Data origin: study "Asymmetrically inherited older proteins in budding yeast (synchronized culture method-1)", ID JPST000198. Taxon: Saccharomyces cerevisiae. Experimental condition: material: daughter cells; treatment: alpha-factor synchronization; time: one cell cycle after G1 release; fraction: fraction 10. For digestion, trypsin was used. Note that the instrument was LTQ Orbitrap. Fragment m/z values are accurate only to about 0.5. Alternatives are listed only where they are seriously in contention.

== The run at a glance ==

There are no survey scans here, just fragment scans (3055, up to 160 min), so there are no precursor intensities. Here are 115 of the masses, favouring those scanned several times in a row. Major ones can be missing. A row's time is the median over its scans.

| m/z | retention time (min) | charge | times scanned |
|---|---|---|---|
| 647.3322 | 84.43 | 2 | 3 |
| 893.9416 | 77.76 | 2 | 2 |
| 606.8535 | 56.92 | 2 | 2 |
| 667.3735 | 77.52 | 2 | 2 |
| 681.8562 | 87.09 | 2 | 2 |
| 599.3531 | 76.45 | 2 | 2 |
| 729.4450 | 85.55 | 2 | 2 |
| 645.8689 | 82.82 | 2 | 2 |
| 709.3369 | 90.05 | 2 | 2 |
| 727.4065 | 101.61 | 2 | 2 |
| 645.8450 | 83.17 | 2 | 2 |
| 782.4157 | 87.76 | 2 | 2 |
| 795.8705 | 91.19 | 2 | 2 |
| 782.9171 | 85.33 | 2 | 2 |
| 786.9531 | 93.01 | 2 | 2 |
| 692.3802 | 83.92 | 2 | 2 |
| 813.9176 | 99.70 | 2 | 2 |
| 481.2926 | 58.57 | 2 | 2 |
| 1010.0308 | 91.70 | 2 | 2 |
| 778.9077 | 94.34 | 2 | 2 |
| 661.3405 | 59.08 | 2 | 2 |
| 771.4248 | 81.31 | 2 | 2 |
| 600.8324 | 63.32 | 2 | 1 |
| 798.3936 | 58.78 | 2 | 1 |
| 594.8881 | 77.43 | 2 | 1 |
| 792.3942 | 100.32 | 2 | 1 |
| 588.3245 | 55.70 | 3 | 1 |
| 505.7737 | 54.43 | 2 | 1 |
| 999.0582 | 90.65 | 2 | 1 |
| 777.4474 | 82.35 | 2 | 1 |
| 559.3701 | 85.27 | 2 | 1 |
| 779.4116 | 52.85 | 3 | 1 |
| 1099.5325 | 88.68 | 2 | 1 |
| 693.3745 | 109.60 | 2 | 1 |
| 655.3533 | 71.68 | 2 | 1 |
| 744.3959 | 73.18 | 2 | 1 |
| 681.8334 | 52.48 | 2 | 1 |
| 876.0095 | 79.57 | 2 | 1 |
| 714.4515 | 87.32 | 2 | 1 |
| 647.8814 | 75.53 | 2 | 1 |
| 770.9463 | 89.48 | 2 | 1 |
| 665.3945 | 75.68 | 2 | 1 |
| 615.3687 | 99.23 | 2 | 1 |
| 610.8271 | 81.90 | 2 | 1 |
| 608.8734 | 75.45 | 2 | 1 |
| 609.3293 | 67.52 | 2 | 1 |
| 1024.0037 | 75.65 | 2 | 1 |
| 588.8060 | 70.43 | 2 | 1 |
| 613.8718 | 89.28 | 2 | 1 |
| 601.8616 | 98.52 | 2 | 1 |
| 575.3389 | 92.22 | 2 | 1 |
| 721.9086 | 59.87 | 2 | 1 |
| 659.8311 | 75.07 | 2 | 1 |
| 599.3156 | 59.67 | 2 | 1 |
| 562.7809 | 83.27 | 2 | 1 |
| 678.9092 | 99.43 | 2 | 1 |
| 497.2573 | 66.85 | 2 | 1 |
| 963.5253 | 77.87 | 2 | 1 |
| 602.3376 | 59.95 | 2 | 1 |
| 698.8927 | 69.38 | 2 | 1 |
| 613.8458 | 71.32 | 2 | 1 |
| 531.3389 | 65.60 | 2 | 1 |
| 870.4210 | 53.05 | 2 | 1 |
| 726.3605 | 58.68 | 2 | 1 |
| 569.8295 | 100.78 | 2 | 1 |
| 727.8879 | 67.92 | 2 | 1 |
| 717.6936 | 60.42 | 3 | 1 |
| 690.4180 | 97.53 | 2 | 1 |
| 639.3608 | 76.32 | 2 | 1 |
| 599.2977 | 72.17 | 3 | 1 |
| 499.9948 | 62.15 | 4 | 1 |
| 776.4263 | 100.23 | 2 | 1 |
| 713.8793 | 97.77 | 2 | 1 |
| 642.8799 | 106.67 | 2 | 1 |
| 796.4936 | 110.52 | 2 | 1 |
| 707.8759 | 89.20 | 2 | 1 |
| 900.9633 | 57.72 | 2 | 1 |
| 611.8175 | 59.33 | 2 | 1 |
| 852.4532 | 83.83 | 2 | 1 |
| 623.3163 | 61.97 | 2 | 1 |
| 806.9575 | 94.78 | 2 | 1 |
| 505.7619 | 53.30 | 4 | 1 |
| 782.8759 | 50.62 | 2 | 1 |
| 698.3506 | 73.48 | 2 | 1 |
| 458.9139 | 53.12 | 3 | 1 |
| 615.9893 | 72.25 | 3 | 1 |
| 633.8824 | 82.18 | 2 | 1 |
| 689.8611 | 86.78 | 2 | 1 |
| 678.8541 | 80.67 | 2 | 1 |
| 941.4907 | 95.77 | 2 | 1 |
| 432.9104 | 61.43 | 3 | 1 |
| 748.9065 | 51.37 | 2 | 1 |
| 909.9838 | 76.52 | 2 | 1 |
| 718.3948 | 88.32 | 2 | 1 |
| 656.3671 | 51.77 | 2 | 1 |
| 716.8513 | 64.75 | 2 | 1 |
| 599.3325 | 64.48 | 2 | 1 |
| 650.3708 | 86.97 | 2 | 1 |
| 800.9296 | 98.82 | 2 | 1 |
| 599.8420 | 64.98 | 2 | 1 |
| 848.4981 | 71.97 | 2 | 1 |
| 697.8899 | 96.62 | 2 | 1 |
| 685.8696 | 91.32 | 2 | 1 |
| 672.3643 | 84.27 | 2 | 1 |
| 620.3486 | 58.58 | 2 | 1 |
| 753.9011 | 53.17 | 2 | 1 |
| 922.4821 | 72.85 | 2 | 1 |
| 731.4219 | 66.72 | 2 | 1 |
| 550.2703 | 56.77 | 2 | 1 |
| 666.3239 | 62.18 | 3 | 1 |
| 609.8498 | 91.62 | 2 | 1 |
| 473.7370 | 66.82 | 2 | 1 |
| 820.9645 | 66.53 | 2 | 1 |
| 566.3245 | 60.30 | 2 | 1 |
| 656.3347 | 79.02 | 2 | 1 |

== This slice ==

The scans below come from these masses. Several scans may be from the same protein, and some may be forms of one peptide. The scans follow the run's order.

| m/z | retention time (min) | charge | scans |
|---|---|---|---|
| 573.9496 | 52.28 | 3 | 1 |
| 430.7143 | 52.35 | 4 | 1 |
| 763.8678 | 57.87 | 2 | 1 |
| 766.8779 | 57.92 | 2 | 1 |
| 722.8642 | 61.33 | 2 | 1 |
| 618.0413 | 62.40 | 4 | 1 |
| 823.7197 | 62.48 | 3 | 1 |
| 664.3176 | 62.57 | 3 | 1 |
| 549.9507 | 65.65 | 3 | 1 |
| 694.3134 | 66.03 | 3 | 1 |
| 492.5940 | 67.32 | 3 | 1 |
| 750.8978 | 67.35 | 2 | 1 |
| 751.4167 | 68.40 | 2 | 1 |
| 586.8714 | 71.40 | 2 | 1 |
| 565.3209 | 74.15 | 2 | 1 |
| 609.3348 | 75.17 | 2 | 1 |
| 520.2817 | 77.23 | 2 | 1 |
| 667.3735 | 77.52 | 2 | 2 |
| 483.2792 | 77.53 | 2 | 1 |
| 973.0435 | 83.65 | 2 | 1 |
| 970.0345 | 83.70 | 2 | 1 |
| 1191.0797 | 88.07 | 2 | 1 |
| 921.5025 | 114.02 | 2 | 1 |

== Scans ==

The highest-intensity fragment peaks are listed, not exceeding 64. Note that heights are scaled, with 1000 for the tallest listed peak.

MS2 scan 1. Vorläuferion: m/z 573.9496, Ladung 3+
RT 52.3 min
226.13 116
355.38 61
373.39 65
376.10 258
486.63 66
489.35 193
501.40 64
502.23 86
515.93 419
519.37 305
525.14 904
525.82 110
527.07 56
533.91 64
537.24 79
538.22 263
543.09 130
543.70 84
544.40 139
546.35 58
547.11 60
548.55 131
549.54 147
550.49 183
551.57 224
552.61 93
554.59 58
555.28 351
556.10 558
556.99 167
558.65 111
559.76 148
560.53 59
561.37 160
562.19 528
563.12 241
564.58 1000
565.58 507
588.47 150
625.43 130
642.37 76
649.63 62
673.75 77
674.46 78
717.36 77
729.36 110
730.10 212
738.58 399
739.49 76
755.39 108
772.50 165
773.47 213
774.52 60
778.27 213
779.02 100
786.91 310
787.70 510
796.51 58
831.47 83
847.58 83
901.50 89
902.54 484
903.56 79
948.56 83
What each peak is: 502.23 y4 | 525.14 y13^3 | 548.55 y9^2 | 625.43 b5 | 673.75 y11^2 | 738.58 y12^2 | 755.39 b6-17 | 772.50 b6 | 786.91 y13^2 | 787.70 b13^2 | 847.58 y7 | 948.56 y8
Candidate peptides:
  FPENHFTSEENLKK (99%)
Source protein: Mitochondrial protein import protein MAS5 (YDJ1, P25491)

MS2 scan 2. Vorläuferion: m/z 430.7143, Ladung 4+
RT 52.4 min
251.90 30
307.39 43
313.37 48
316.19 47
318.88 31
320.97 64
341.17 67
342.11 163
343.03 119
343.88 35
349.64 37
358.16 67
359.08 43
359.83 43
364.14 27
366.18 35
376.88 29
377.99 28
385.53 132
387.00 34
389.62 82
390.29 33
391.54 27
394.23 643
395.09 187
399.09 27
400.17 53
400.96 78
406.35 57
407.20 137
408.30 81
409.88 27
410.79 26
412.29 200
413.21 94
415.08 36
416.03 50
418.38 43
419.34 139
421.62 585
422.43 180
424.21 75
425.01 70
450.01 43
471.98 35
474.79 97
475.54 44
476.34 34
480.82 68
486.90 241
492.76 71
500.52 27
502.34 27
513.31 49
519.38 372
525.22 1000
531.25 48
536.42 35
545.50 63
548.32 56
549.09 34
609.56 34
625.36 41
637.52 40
What each peak is: 474.79 y8^2 | 502.34 y4 | 525.22 y13^3 or b13^3 | 625.36 b5
Candidate peptides:
  FPENHFTSEENLKK (99%)
Source protein: Mitochondrial protein import protein MAS5 (YDJ1, P25491)

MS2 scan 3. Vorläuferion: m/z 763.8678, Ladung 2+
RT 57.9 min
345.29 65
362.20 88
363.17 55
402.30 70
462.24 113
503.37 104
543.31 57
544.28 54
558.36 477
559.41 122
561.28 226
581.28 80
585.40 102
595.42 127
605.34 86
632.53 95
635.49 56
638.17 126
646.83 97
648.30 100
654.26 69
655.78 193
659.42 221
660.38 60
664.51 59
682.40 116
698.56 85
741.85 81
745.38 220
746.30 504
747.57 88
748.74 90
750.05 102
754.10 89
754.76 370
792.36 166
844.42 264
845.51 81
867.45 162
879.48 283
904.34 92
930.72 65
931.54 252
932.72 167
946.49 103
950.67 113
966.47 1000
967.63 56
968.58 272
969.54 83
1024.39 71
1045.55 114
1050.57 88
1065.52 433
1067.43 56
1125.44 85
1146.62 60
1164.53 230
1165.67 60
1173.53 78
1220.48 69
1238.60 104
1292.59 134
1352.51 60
What each peak is: 345.29 b3-18 | 363.17 b3 | 402.30 y3 | 462.24 b4 | 503.37 y4 | 543.31 b5-18 | 561.28 b5 | 646.83 y11^2 | 648.30 b6 | 754.76 parent-18^2 | 792.36 y6 | 867.45 a8 | 879.48 y7 | 966.47 y8 | 967.63 y8 iso1 | 1024.39 b9 | 1065.52 y9 | 1125.44 b10 | 1146.62 y10-18 | 1164.53 y10 | 1165.67 y10 iso1 | 1220.48 b11-18 | 1238.60 b11 | 1292.59 y11 | 1352.51 b12
Candidate peptides:
  FSQVVSSC(cam)ETLNR (99%)
Source protein: Uncharacterized protein YGR111W (YGR111W, P53265)

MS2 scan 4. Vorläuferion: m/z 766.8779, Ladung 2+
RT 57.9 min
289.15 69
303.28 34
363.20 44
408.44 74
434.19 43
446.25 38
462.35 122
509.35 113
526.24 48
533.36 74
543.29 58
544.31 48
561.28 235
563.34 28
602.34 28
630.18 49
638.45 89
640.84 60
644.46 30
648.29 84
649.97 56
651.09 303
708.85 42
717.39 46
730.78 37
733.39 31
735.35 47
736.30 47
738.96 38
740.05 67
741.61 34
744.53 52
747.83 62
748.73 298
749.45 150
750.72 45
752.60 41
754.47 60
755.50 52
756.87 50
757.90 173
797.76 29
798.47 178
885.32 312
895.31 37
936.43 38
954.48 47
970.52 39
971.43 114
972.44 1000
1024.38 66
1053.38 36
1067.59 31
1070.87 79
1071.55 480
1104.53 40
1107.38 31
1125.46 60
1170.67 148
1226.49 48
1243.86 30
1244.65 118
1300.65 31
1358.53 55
Compared with scan 3, this peptide measures about 6.02 Da heavier. Shared peaks include that scan's b3, b4, b5, b6, b9 and b10. Shifted by that mass: scan 3's y3 to 408.44, y4 to 509.35, y6 to 798.47, y7 to 885.32, y8 to 972.44.
What each peak is: 363.20 b3 | 408.44 y3 | 462.35 b4 | 509.35 y4 | 533.36 a5 | 543.29 b5-18 | 561.28 b5 | 638.45 y5 | 648.29 b6 | 649.97 y11^2 | 717.39 b7-18 | 735.35 b7 | 757.90 parent-18^2 | 798.47 y6 | 885.32 y7 | 895.31 b8 | 954.48 y8-18 | 972.44 y8 | 1024.38 b9 | 1071.55 y9 | 1107.38 b10-18 | 1125.46 b10 | 1170.67 y10
Candidate peptides:
  FSQVVSSC(cam)ETLNR(+6) (99%)
Source protein: Uncharacterized protein YGR111W (YGR111W, P53265)

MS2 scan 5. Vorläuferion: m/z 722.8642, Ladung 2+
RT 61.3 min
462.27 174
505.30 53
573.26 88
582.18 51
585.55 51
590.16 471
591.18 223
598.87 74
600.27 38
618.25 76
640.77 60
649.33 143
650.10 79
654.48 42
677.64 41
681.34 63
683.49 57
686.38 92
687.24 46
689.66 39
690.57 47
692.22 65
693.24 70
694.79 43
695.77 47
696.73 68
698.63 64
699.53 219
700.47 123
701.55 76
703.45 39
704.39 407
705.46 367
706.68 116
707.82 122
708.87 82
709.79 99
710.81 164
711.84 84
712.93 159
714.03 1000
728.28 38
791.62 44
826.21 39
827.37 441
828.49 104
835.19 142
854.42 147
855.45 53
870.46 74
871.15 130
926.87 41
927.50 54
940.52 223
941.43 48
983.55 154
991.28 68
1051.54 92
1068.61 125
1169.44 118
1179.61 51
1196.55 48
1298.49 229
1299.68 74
What each peak is: 462.27 y3 | 505.30 b4 | 573.26 y4-18 | 598.87 y9^2 | 600.27 b5-18 | 618.25 b5 | 649.33 y10^2 | 714.03 parent-18^2 | 728.28 y5 | 827.37 y6 | 828.49 y6 iso1 | 854.42 b7 | 855.45 b7 iso1 | 940.52 y7 | 941.43 y7 iso1 | 983.55 b8 | 1051.54 y8-17 | 1068.61 y8 | 1169.44 b9 | 1179.61 y9-17 | 1196.55 y9 | 1298.49 b10 | 1299.68 b10 iso1
Candidate peptides:
  FTQQIVHEWEK (99%)
Source protein: Ubiquitin ligase-binding protein BUL2 (BUL2, Q03758)

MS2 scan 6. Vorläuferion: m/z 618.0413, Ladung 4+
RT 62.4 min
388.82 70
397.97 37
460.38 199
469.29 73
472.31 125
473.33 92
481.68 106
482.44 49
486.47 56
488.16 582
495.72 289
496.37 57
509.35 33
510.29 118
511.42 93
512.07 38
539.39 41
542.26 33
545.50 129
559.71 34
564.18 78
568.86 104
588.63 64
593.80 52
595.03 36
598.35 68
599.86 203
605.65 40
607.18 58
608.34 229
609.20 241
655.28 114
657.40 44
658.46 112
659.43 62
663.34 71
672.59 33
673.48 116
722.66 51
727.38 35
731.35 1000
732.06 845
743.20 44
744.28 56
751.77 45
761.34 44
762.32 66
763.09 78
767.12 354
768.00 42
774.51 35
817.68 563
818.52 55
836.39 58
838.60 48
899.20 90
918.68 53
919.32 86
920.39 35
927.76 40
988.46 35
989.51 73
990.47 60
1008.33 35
What each peak is: 488.16 y12^3 | 545.50 y14^3 | 568.86 y9^2 | 599.86 y15^3 | 655.28 b7-18 | 658.46 b13-18^2 | 673.48 b7 | 731.35 y12^2 | 767.12 y13^2 | 817.68 y14^2 | 836.39 b8 | 899.20 y15^2 | 919.32 b9-18 | 920.39 b9-18 iso1 | 1008.33 b10
Candidate peptides:
  TPC(cam)GTVGYTAPEVVKDEHYSMK (90%)
Source protein: Serine/threonine-protein kinase RCK2 (RCK2, P38623)

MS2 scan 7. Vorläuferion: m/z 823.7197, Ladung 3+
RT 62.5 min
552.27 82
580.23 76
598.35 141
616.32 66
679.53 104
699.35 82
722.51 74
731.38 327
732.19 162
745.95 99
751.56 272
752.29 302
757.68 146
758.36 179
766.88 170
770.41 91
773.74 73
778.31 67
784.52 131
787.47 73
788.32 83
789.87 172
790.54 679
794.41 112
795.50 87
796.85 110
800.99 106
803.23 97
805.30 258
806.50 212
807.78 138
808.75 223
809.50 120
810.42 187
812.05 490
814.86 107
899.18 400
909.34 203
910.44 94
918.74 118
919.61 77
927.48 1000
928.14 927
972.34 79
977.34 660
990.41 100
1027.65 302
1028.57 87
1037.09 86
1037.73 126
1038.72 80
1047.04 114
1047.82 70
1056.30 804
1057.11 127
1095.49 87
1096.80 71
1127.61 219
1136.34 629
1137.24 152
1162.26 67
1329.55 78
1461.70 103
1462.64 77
The same neutral mass as scan 6, in a different charge state and at about the same time. Recurring here: that scan's y12^2, y13^2 and y15^2.
What each peak is: 598.35 b6-18 | 616.32 b6 | 722.51 y12-18^2 | 731.38 y12^2 | 766.88 y13^2 | 794.41 y6 | 899.18 y15^2 | 909.34 y7 | 910.44 y7 iso1 | 927.48 y16^2 | 977.34 y17^2 | 990.41 b10-18 | 1027.65 y18^2 | 1056.30 y19^2 | 1096.80 b20^2 | 1136.34 y20^2 or y9 | 1162.26 b21^2 | 1461.70 y12 | 1462.64 y12 iso1
Candidate peptides:
  TPC(cam)GTVGYTAPEVVKDEHYSMK (99%)
Source protein: Serine/threonine-protein kinase RCK2 (RCK2, P38623)

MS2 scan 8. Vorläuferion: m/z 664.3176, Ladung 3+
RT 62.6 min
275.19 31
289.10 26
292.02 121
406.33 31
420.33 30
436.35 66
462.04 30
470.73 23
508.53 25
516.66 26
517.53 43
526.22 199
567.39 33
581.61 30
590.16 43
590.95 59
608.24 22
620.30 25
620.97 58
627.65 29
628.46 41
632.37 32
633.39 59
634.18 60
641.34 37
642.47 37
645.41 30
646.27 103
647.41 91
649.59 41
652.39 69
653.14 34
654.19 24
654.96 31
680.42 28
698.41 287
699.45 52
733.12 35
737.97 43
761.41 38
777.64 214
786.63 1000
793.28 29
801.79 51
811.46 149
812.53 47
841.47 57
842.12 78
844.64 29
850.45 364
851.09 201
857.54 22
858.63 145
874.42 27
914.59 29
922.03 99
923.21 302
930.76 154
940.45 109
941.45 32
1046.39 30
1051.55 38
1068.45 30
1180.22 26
What each peak is: 292.02 b2 | 420.33 b3 | 470.73 y8^2 | 526.22 y4 or b9^2 | 590.95 b10^2 | 608.24 y10^2 | 641.34 y5 | 698.41 y6 | 699.45 y6 iso1 | 737.97 y13^2 | 777.64 y14-18^2 | 786.63 y14^2 | 801.79 b14^2 | 811.46 y7 | 812.53 y7 iso1 | 850.45 y15^2 | 858.63 b15^2 | 923.21 b16^2 or b8 | 930.76 y16^2 | 940.45 y8 | 941.45 y8 iso1 | 1068.45 y9
Candidate peptides:
  MC(cam)KPGTTFQELGDHIEK (99%)
Source protein: Methionine aminopeptidase 1 (MAP1, Q01662)

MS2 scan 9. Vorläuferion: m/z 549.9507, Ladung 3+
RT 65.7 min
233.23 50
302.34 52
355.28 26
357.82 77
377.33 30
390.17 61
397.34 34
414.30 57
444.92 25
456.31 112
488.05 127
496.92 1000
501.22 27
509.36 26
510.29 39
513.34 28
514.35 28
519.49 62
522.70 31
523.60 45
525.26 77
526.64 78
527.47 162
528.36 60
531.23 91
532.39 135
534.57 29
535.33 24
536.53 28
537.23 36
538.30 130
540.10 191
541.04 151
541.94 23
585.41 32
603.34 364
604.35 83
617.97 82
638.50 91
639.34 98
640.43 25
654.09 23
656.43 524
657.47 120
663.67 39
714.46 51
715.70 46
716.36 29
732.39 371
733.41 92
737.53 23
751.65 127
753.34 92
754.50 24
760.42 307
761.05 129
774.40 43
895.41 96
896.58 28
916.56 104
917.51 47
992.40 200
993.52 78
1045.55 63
What each peak is: 355.28 y3 | 377.33 b7^2 | 414.30 b4 | 456.31 y4 | 496.92 y8^2 | 509.36 b5-18 | 510.29 b5-17 | 527.47 b5 | 528.36 b5 iso1 | 585.41 y5-18 | 603.34 y5 | 604.35 y5 iso1 | 617.97 y10^2 | 638.50 b11-18^2 or b6-18 | 639.34 b6-17 | 640.43 b6-17 iso1 | 656.43 b6 | 657.47 b6 iso1 | 714.46 y6-18 | 732.39 y6 | 733.41 y6 iso1 | 751.65 b13^2 or y13-18^2 | 753.34 b7 | 754.50 b7 iso1 | 760.42 y13^2 | 895.41 y7 | 896.58 y7 iso1 | 916.56 b8 | 917.51 b8 iso1 | 992.40 y8 | 993.52 y8 iso1 | 1045.55 b9
Candidate peptides:
  KGLDIEPYEFTHAK (99%)
Source protein: F-actin-capping protein subunit alpha (CAP1, P28495)

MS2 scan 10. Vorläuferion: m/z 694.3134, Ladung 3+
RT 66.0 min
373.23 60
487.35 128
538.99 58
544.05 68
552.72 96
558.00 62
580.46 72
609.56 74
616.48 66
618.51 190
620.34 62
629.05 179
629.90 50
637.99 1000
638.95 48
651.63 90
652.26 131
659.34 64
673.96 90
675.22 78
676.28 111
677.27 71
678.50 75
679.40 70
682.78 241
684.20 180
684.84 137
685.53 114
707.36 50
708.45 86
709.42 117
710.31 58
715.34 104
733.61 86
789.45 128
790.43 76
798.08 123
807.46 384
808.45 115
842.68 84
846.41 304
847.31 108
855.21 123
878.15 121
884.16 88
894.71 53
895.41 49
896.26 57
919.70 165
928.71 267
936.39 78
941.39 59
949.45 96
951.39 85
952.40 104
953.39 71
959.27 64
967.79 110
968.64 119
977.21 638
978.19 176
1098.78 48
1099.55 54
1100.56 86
What each peak is: 373.23 y3 | 487.35 y4 | 552.72 b9^2 | 558.00 y9^2 | 616.48 y5 | 618.51 b10^2 | 637.99 y10^2 | 684.20 b11^2 | 715.34 y6 | 733.61 b12^2 | 798.08 b13^2 | 807.46 b7 | 808.45 b7 iso1 | 842.68 y13^2 | 846.41 y7 | 847.31 y7 iso1 | 855.21 b14^2 | 878.15 y14^2 | 928.71 y15^2 | 949.45 b8-18 | 977.21 y16^2
Candidate peptides:
  KPTAFFDC(cam)HMMVENPEK (99%)
Source protein: Ribulose-phosphate 3-epimerase (RPE1, P46969)

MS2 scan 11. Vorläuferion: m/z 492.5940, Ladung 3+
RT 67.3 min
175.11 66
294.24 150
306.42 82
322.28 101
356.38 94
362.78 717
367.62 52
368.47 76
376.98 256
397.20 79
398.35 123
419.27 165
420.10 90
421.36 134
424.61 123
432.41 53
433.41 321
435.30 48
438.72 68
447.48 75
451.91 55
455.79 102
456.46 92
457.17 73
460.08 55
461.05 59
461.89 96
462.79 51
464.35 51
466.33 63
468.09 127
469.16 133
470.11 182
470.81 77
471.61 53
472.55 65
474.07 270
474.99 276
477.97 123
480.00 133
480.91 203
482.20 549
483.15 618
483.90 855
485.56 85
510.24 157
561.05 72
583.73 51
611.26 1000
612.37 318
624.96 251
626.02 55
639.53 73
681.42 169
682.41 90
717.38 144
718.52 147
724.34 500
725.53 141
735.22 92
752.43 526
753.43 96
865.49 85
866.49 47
What each peak is: 175.11 y1 | 322.28 y2 | 362.78 y5^2 | 376.98 b7^2 | 398.35 y6^2 | 433.41 b8^2 | 435.30 b4-18 | 482.20 y3 | 561.05 y9^2 | 611.26 y4 | 612.37 y4 iso1 | 624.96 y10^2 | 681.42 b6 | 682.41 b6 iso1 | 724.34 y5 | 725.53 y5 iso1 | 752.43 b7 | 753.43 b7 iso1 | 865.49 b8 | 866.49 b8 iso1
Candidate peptides:
  LNKPDIAIEC(cam)FR (99%)
Source protein: Coatomer subunit alpha (COP1, P53622)

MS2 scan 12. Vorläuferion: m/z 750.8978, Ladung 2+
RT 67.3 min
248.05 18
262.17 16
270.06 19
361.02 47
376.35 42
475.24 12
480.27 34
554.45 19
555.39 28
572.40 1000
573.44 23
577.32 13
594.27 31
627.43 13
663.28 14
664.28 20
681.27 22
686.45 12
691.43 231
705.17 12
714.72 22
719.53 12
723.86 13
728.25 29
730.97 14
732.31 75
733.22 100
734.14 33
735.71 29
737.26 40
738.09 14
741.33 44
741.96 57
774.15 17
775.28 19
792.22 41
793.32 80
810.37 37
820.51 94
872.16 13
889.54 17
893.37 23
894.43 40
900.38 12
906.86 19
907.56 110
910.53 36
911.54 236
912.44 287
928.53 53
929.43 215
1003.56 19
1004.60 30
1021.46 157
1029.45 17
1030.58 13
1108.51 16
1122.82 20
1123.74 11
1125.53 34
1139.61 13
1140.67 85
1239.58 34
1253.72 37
What each peak is: 572.40 b5 or y10^2 | 741.96 parent-18^2 | 911.54 y8-18 | 912.44 y8-17 | 929.43 y8 | 1125.53 y10-18
Candidate peptides:
  ENNTINLNRGLSR (85%)
  anything else (15%)
Source protein: Protein ZDS1 (ZDS1, P50111)

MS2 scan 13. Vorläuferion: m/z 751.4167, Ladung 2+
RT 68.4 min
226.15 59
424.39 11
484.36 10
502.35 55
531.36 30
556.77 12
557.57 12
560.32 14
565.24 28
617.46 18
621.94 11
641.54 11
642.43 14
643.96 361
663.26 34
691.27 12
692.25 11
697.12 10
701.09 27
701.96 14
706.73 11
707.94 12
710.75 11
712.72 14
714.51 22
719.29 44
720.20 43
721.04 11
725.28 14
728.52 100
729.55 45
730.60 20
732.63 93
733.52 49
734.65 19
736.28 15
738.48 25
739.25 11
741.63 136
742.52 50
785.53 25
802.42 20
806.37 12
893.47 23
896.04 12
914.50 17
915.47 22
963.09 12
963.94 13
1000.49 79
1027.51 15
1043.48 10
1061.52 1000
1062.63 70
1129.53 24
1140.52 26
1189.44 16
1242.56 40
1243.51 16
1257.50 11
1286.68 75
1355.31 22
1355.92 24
What each peak is: 502.35 y4 | 531.36 y9^2 | 565.24 b10^2 | 643.96 y11^2 | 701.09 y12^2 | 893.47 y7 | 1000.49 b9 | 1061.52 y9 | 1062.63 y9 iso1 | 1129.53 b10 | 1242.56 b11 | 1243.51 b11 iso1 | 1286.68 y11
Candidate peptides:
  TNPKPAYIDELIK (99%)
Source protein: Phosphopantothenate--cysteine ligase CAB2 (CAB2, P40506)

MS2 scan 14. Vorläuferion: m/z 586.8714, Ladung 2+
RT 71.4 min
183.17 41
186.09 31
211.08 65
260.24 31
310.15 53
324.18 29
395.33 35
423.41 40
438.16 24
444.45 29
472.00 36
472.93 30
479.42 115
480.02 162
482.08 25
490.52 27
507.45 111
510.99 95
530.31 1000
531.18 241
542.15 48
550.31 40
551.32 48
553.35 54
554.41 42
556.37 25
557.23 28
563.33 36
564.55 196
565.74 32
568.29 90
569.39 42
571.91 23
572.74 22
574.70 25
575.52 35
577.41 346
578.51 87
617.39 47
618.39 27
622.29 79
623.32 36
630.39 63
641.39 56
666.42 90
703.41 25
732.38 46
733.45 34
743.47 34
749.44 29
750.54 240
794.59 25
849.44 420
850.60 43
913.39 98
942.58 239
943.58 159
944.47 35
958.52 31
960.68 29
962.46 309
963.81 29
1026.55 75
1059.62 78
What each peak is: 183.17 a2 | 211.08 b2 | 324.18 b3 | 395.33 a4 | 423.41 b4 | 507.45 y4 | 530.31 y9^2 | 551.32 b5 | 577.41 parent-18^2 | 622.29 y5 | 623.32 y5 iso1 | 666.42 b6 | 732.38 y6-18 | 750.54 y6 | 794.59 b7 | 849.44 y7 | 850.60 y7 iso1 | 962.46 y8 | 1059.62 y9
Candidate peptides:
  IPIVQDQLIK(+6) (99%)
Source protein: Heat shock protein 70 homolog LHS1 (LHS1, P36016)

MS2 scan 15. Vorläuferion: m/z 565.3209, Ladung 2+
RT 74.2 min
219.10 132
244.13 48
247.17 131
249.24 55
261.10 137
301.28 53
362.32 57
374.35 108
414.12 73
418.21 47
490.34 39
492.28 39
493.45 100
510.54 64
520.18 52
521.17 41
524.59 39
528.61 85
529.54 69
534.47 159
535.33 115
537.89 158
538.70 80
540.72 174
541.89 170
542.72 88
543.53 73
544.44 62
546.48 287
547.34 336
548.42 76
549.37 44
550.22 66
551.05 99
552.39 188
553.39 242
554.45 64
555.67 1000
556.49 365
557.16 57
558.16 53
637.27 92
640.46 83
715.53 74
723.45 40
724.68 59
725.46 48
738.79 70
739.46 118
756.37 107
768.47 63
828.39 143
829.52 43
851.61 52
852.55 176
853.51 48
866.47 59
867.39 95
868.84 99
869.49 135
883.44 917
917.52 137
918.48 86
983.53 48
What each peak is: 219.10 a2 | 247.17 b2 | 249.24 y2-18 | 490.34 b4 | 493.45 y4 | 637.27 b5 | 640.46 y5 | 768.47 y6 | 866.47 y7-17 | 883.44 y7
Candidate peptides:
  FVDQFLINK(+6) (98%)
Source protein: Fe-S cluster assembly protein DRE2 (DRE2, P36152)

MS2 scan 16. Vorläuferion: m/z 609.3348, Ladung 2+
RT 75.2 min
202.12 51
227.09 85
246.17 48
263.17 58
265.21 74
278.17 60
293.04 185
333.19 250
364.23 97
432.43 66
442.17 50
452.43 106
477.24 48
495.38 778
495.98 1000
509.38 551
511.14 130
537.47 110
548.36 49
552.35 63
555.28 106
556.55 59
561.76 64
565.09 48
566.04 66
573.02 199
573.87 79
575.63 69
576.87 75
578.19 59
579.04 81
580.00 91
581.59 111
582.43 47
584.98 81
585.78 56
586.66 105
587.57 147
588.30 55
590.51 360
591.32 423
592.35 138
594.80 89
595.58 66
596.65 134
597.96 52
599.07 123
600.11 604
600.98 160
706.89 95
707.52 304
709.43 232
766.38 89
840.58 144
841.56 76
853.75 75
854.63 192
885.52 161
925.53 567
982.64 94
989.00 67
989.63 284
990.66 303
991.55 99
What each peak is: 265.21 a2 | 293.04 b2 | 364.23 b3 | 452.43 y4 | 509.38 y5 | 511.14 b4 | 600.11 parent-18^2 | 707.52 y7 | 709.43 b6 | 766.38 b7 | 854.63 y8 | 925.53 y9
Candidate peptides:
  YEAFVVGLSAR(+6) (99%)
Source protein: Phosphomevalonate kinase (ERG8, P24521)

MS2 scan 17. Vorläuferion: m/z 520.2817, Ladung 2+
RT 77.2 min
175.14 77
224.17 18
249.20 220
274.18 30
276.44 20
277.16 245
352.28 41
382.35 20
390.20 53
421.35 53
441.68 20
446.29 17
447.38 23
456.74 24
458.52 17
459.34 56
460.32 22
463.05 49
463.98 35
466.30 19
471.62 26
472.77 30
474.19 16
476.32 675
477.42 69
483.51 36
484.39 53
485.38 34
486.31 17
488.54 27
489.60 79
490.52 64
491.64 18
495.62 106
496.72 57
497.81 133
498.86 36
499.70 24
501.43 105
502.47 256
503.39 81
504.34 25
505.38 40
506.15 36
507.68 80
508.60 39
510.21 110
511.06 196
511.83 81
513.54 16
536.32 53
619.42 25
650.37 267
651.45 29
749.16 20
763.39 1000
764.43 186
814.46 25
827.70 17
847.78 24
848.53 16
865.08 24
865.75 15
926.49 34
What each peak is: 175.14 y1 | 249.20 a2 | 274.18 y2 | 277.16 b2 | 382.35 y6^2 | 390.20 b3 | 421.35 y3 | 476.32 a4 | 504.34 b4 | 511.06 parent-18^2 | 536.32 y4 | 619.42 b5 | 650.37 y5 | 651.45 y5 iso1 | 763.39 y6 | 764.43 y6 iso1 | 926.49 y7
Candidate peptides:
  LYLNDFVR (99%)
Source protein: Probable ATP-dependent kinase TDA10 (TDA10, P42938)

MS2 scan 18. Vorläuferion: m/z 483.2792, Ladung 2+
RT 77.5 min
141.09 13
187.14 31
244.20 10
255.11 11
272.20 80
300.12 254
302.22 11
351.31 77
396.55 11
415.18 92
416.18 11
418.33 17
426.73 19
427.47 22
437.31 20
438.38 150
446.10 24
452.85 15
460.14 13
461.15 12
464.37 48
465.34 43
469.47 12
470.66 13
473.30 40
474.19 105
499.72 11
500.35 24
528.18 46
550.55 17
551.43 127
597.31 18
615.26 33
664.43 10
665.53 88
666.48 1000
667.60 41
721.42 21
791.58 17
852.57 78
What each peak is: 272.20 a2 | 300.12 b2 | 351.31 y3 | 415.18 b3 | 416.18 b3 iso1 | 438.38 y4 | 474.19 parent-18^2 | 500.35 a4 | 551.43 y5 | 615.26 b5 | 666.48 y6 | 667.60 y6 iso1 | 852.57 y7
Candidate peptides:
  IWDISGLR(+6) (99%)
Source protein: Coatomer subunit alpha (COP1, P53622)

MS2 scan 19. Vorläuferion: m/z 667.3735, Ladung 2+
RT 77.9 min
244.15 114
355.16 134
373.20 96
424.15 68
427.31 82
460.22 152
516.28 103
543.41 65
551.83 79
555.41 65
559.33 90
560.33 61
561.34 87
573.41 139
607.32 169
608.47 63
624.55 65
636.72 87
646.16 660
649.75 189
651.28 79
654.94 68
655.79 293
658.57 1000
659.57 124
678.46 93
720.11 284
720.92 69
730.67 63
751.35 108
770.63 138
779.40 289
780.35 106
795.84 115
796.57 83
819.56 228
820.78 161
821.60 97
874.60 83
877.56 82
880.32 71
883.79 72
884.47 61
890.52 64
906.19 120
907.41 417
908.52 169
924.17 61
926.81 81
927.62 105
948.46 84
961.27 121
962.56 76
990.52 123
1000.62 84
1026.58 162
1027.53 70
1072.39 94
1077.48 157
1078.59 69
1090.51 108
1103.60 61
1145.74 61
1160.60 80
What each peak is: 355.16 y3-18 or b3-18 | 373.20 y3 or b3 | 559.33 y5 | 646.16 y6 | 658.57 parent-18^2 | 890.52 b8 | 961.27 y9 or b9 | 1072.39 y10-17
Candidate peptides:
  MIKVDTSDALLK (90%)
Source protein: Putative uncharacterized protein YNL120C (YNL120C, P53922)

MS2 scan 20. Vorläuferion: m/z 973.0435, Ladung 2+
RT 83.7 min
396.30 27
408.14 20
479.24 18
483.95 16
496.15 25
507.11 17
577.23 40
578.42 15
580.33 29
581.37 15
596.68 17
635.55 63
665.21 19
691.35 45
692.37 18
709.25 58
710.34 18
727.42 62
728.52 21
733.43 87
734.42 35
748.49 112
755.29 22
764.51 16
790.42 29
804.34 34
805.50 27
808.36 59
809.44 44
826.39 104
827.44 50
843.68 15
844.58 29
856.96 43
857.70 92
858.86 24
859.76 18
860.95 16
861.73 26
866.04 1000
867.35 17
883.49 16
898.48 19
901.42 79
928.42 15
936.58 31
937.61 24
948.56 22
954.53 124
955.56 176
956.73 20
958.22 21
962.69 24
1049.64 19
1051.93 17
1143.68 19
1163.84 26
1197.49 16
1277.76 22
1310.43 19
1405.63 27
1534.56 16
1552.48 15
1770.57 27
What each peak is: 635.55 y5 | 748.49 y6 | 844.58 y7-17 | 861.73 y7 | 866.04 y15^2 | 955.56 a9 | 962.69 y8 | 1163.84 y10 | 1277.76 y11 | 1405.63 y12
Candidate peptides:
  TIPVEQNNSTIINQLVR(+6) (99%)
Source protein: Serine/threonine-protein kinase STE7 (STE7, P06784)

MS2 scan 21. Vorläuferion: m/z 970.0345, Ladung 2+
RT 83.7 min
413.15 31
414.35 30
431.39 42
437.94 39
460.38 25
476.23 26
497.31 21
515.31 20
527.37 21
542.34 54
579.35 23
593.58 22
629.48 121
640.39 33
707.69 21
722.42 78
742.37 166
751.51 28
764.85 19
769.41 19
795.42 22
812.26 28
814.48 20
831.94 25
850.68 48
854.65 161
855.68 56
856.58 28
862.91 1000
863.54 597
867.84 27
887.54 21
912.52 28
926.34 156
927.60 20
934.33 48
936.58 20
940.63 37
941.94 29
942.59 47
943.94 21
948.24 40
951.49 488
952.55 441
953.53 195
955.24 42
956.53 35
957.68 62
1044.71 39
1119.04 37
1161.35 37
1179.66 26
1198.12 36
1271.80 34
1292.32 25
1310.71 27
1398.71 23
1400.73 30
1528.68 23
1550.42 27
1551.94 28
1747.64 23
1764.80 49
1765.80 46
Compared with scan 20, this peptide measures about 6.02 Da lighter. Shifted by that mass, divided by the ion's charge: scan 20's y5 to 629.48, y6 to 742.37, y8 to 956.53, y11 to 1271.80, y15^2 to 862.91.
What each peak is: 497.31 y4-18 | 515.31 y4 | 579.35 y10^2 | 629.48 y5 | 640.39 a6 | 742.37 y6 | 862.91 y15^2 | 956.53 y8 | 1179.66 b11-18 | 1271.80 y11 | 1310.71 b12 | 1528.68 y13 | 1764.80 b16 | 1765.80 b16 iso1
Candidate peptides:
  TIPVEQNNSTIINQLVR (99%)
Source protein: Serine/threonine-protein kinase STE7 (STE7, P06784)

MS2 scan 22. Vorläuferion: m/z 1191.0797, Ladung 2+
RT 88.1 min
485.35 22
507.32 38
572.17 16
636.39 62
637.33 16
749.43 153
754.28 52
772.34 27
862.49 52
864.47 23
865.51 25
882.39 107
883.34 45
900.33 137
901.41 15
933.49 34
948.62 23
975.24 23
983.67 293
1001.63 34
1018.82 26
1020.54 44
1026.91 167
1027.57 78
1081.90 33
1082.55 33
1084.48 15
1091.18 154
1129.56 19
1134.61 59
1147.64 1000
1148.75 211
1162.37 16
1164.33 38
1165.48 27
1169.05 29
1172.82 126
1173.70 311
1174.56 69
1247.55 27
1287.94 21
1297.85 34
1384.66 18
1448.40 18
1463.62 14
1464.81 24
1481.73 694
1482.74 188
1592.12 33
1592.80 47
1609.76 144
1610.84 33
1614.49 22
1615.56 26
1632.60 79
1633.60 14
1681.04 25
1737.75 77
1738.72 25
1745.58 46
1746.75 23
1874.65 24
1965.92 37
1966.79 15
What each peak is: 485.35 a5 | 507.32 y4 | 636.39 y5 | 637.33 y5 iso1 | 749.43 y6 | 754.28 b8-18 | 772.34 b8 | 862.49 y7 | 882.39 b9-18 | 900.33 b9 | 901.41 b9 iso1 | 933.49 y8 | 983.67 y18^2 | 1020.54 y9 | 1026.91 y19^2 | 1084.48 b11 | 1091.18 y20^2 | 1134.61 y10 | 1247.55 b12 | 1384.66 y12 | 1463.62 y13-18 | 1464.81 y13-17 | 1481.73 y13 | 1482.74 y13 iso1 | 1592.80 y14-17 | 1609.76 y14 | 1610.84 y14 iso1 | 1737.75 y16 | 1738.72 y16 iso1 | 1965.92 y18 | 1966.79 y18 iso1
Candidate peptides:
  TVQSPMGAQPSYNSAIIENAFR (99%)
Source protein: Mediator of RNA polymerase II transcription subunit 15 (GAL11, P19659)

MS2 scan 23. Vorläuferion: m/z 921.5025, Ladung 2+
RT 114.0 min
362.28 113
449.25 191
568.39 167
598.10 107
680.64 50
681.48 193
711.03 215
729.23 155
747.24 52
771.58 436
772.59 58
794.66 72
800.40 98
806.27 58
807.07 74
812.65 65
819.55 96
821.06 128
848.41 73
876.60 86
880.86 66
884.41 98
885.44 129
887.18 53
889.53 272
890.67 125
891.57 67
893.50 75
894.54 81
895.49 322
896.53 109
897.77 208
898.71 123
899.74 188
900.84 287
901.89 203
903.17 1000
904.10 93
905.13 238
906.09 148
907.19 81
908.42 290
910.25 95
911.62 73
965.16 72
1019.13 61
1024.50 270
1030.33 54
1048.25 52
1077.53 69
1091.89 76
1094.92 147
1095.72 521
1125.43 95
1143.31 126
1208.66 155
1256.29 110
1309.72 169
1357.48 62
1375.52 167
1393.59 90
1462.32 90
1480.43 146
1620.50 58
What each peak is: 568.39 y6 | 681.48 y7 | 729.23 b7-18 | 747.24 b7 | 794.66 y8 | 800.40 b8-18 | 819.55 y16-18^2 | 895.49 y9 | 896.53 y9 iso1 | 1024.50 y10 | 1030.33 b10-18 | 1048.25 b10 | 1077.53 y11-18 | 1095.72 y11 | 1208.66 y12 | 1309.72 y13
Candidate peptides:
  SVSMQTIAETIILSSAGK(+6) (90%)
Source protein: Mediator of RNA polymerase II transcription subunit 18 (SRB5, P32585)

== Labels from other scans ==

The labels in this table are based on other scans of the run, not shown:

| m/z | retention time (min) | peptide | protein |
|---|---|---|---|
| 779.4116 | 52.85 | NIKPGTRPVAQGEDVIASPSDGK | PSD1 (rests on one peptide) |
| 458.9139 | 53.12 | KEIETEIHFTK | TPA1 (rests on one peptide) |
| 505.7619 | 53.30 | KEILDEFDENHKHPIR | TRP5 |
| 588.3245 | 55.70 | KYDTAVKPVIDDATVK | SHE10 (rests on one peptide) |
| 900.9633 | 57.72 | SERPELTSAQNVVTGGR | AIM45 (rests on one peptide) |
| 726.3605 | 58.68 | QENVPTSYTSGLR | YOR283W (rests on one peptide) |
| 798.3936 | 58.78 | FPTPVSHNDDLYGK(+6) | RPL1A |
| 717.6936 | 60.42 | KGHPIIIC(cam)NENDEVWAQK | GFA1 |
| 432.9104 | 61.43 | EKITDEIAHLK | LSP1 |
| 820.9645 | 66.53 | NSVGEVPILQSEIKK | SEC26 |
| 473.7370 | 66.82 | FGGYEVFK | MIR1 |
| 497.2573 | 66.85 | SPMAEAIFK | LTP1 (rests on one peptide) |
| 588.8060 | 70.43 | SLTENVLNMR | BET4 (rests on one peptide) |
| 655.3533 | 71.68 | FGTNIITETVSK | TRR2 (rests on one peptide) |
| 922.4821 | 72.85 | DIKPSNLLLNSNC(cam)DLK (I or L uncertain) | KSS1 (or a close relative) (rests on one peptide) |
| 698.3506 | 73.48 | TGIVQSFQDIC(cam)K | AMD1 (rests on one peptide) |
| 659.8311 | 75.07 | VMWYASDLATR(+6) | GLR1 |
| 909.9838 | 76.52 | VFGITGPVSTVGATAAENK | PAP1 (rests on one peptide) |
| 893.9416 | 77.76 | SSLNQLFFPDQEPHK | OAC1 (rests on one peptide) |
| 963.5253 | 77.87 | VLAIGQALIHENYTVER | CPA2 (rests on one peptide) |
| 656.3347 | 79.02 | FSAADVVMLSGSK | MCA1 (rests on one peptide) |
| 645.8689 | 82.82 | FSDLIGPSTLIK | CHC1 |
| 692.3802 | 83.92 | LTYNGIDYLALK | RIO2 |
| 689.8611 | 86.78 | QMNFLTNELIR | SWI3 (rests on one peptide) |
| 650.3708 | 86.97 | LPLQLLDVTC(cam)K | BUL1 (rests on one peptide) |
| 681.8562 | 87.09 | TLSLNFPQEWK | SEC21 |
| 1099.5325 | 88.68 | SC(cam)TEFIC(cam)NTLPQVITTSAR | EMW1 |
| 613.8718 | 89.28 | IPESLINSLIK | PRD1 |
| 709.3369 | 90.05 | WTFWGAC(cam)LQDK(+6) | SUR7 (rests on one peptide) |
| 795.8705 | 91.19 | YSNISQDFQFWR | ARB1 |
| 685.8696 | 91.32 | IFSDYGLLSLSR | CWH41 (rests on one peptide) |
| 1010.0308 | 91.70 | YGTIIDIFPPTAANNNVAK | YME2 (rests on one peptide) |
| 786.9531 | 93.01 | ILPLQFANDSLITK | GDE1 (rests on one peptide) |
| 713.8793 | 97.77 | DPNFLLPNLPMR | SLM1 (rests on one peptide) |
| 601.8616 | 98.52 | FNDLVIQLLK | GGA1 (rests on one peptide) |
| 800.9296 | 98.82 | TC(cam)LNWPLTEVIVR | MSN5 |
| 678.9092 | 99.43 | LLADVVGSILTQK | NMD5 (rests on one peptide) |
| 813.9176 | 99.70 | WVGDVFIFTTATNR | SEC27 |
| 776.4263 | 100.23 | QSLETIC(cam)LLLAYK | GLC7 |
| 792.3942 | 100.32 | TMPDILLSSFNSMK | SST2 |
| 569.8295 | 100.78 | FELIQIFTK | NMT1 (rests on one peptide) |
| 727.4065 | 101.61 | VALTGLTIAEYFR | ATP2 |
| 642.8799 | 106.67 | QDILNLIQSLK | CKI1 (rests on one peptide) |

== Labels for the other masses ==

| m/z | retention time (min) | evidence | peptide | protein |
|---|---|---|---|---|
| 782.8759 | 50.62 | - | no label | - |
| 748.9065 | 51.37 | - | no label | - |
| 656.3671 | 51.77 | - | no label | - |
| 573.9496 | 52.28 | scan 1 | FPENHFTSEENLKK | YDJ1 |
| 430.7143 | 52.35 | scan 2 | FPENHFTSEENLKK | YDJ1 |
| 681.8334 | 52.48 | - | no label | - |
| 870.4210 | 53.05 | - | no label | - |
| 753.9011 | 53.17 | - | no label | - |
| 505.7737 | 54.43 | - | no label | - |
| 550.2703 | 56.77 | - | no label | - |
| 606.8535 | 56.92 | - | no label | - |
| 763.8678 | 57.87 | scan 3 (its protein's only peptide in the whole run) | FSQVVSSC(cam)ETLNR | YGR111W (rests on one peptide) |
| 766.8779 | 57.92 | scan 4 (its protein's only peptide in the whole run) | FSQVVSSC(cam)ETLNR(+6) | YGR111W (rests on one peptide) |
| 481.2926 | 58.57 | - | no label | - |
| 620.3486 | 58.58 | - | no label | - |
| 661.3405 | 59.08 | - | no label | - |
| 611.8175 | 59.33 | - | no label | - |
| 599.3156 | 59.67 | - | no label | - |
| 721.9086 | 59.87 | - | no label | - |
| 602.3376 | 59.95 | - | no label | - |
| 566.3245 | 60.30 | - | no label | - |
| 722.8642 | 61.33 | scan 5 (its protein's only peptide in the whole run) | FTQQIVHEWEK | BUL2 (rests on one peptide) |
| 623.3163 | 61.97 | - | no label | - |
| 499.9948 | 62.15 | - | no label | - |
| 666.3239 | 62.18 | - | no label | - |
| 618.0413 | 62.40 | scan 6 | TPC(cam)GTVGYTAPEVVKDEHYSMK | RCK2 |
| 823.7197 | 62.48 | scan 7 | TPC(cam)GTVGYTAPEVVKDEHYSMK | RCK2 |
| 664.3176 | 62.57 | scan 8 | MC(cam)KPGTTFQELGDHIEK | MAP1 |
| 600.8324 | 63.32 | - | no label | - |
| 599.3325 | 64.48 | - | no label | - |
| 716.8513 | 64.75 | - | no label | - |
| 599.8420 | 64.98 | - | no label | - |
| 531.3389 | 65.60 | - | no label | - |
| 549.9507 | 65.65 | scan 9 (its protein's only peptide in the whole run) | KGLDIEPYEFTHAK | CAP1 (rests on one peptide) |
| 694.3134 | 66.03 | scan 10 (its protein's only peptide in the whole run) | KPTAFFDC(cam)HMMVENPEK | RPE1 (rests on one peptide) |
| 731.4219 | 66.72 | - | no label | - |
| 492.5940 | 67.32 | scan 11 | LNKPDIAIEC(cam)FR | COP1 |
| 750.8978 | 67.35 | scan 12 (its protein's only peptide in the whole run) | ENNTINLNRGLSR | ZDS1 (rests on one peptide) |
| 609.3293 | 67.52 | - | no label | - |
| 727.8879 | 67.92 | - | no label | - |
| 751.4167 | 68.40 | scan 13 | TNPKPAYIDELIK | CAB2 |
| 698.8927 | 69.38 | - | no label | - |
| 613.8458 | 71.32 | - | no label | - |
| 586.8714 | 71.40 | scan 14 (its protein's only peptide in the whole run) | IPIVQDQLIK(+6) | LHS1 (rests on one peptide) |
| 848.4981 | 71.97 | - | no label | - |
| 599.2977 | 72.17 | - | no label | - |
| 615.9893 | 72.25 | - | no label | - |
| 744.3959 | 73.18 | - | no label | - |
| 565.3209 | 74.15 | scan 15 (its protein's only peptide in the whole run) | FVDQFLINK(+6) | DRE2 (rests on one peptide) |
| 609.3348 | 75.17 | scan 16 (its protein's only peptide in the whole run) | YEAFVVGLSAR(+6) | ERG8 (rests on one peptide) |
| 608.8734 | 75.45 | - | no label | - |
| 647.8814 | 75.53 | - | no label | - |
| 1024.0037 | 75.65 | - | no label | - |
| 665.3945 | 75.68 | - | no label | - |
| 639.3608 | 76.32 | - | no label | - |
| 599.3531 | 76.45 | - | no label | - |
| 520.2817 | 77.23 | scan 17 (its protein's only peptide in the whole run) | LYLNDFVR | TDA10 (rests on one peptide) |
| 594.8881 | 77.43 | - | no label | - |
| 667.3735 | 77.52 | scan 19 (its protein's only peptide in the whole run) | MIKVDTSDALLK | YNL120C (rests on one peptide) |
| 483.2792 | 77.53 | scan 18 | IWDISGLR(+6) | COP1 |
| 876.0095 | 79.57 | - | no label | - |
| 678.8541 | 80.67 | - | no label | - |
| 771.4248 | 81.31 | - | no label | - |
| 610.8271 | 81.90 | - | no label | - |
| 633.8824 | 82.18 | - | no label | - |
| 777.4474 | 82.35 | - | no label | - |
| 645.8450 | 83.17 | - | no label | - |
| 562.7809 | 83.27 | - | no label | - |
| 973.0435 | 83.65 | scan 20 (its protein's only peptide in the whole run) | TIPVEQNNSTIINQLVR(+6) | STE7 (rests on one peptide) |
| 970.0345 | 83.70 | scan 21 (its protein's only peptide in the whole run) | TIPVEQNNSTIINQLVR | STE7 (rests on one peptide) |
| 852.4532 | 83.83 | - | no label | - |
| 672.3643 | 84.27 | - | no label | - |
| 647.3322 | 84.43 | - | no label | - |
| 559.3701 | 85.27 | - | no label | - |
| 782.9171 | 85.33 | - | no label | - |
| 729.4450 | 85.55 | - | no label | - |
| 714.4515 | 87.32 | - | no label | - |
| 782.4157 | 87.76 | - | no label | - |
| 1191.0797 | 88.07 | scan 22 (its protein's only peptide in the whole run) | TVQSPMGAQPSYNSAIIENAFR | GAL11 (rests on one peptide) |
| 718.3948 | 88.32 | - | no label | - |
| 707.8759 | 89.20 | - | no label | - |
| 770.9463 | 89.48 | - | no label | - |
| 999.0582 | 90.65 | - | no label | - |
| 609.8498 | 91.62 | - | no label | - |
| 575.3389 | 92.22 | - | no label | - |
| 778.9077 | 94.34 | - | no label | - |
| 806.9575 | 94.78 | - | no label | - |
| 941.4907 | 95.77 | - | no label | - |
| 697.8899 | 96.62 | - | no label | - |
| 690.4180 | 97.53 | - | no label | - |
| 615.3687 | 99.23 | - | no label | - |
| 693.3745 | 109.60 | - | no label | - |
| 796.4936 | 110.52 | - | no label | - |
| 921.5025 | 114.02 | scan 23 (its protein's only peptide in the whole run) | SVSMQTIAETIILSSAGK(+6) | SRB5 (rests on one peptide) |

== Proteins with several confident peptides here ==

- Scans 11 and 18: 2 peptides of Coatomer subunit alpha (COP1, P53622). These scans cover residues 163-170 and 1003-1014 of its 1201 residues.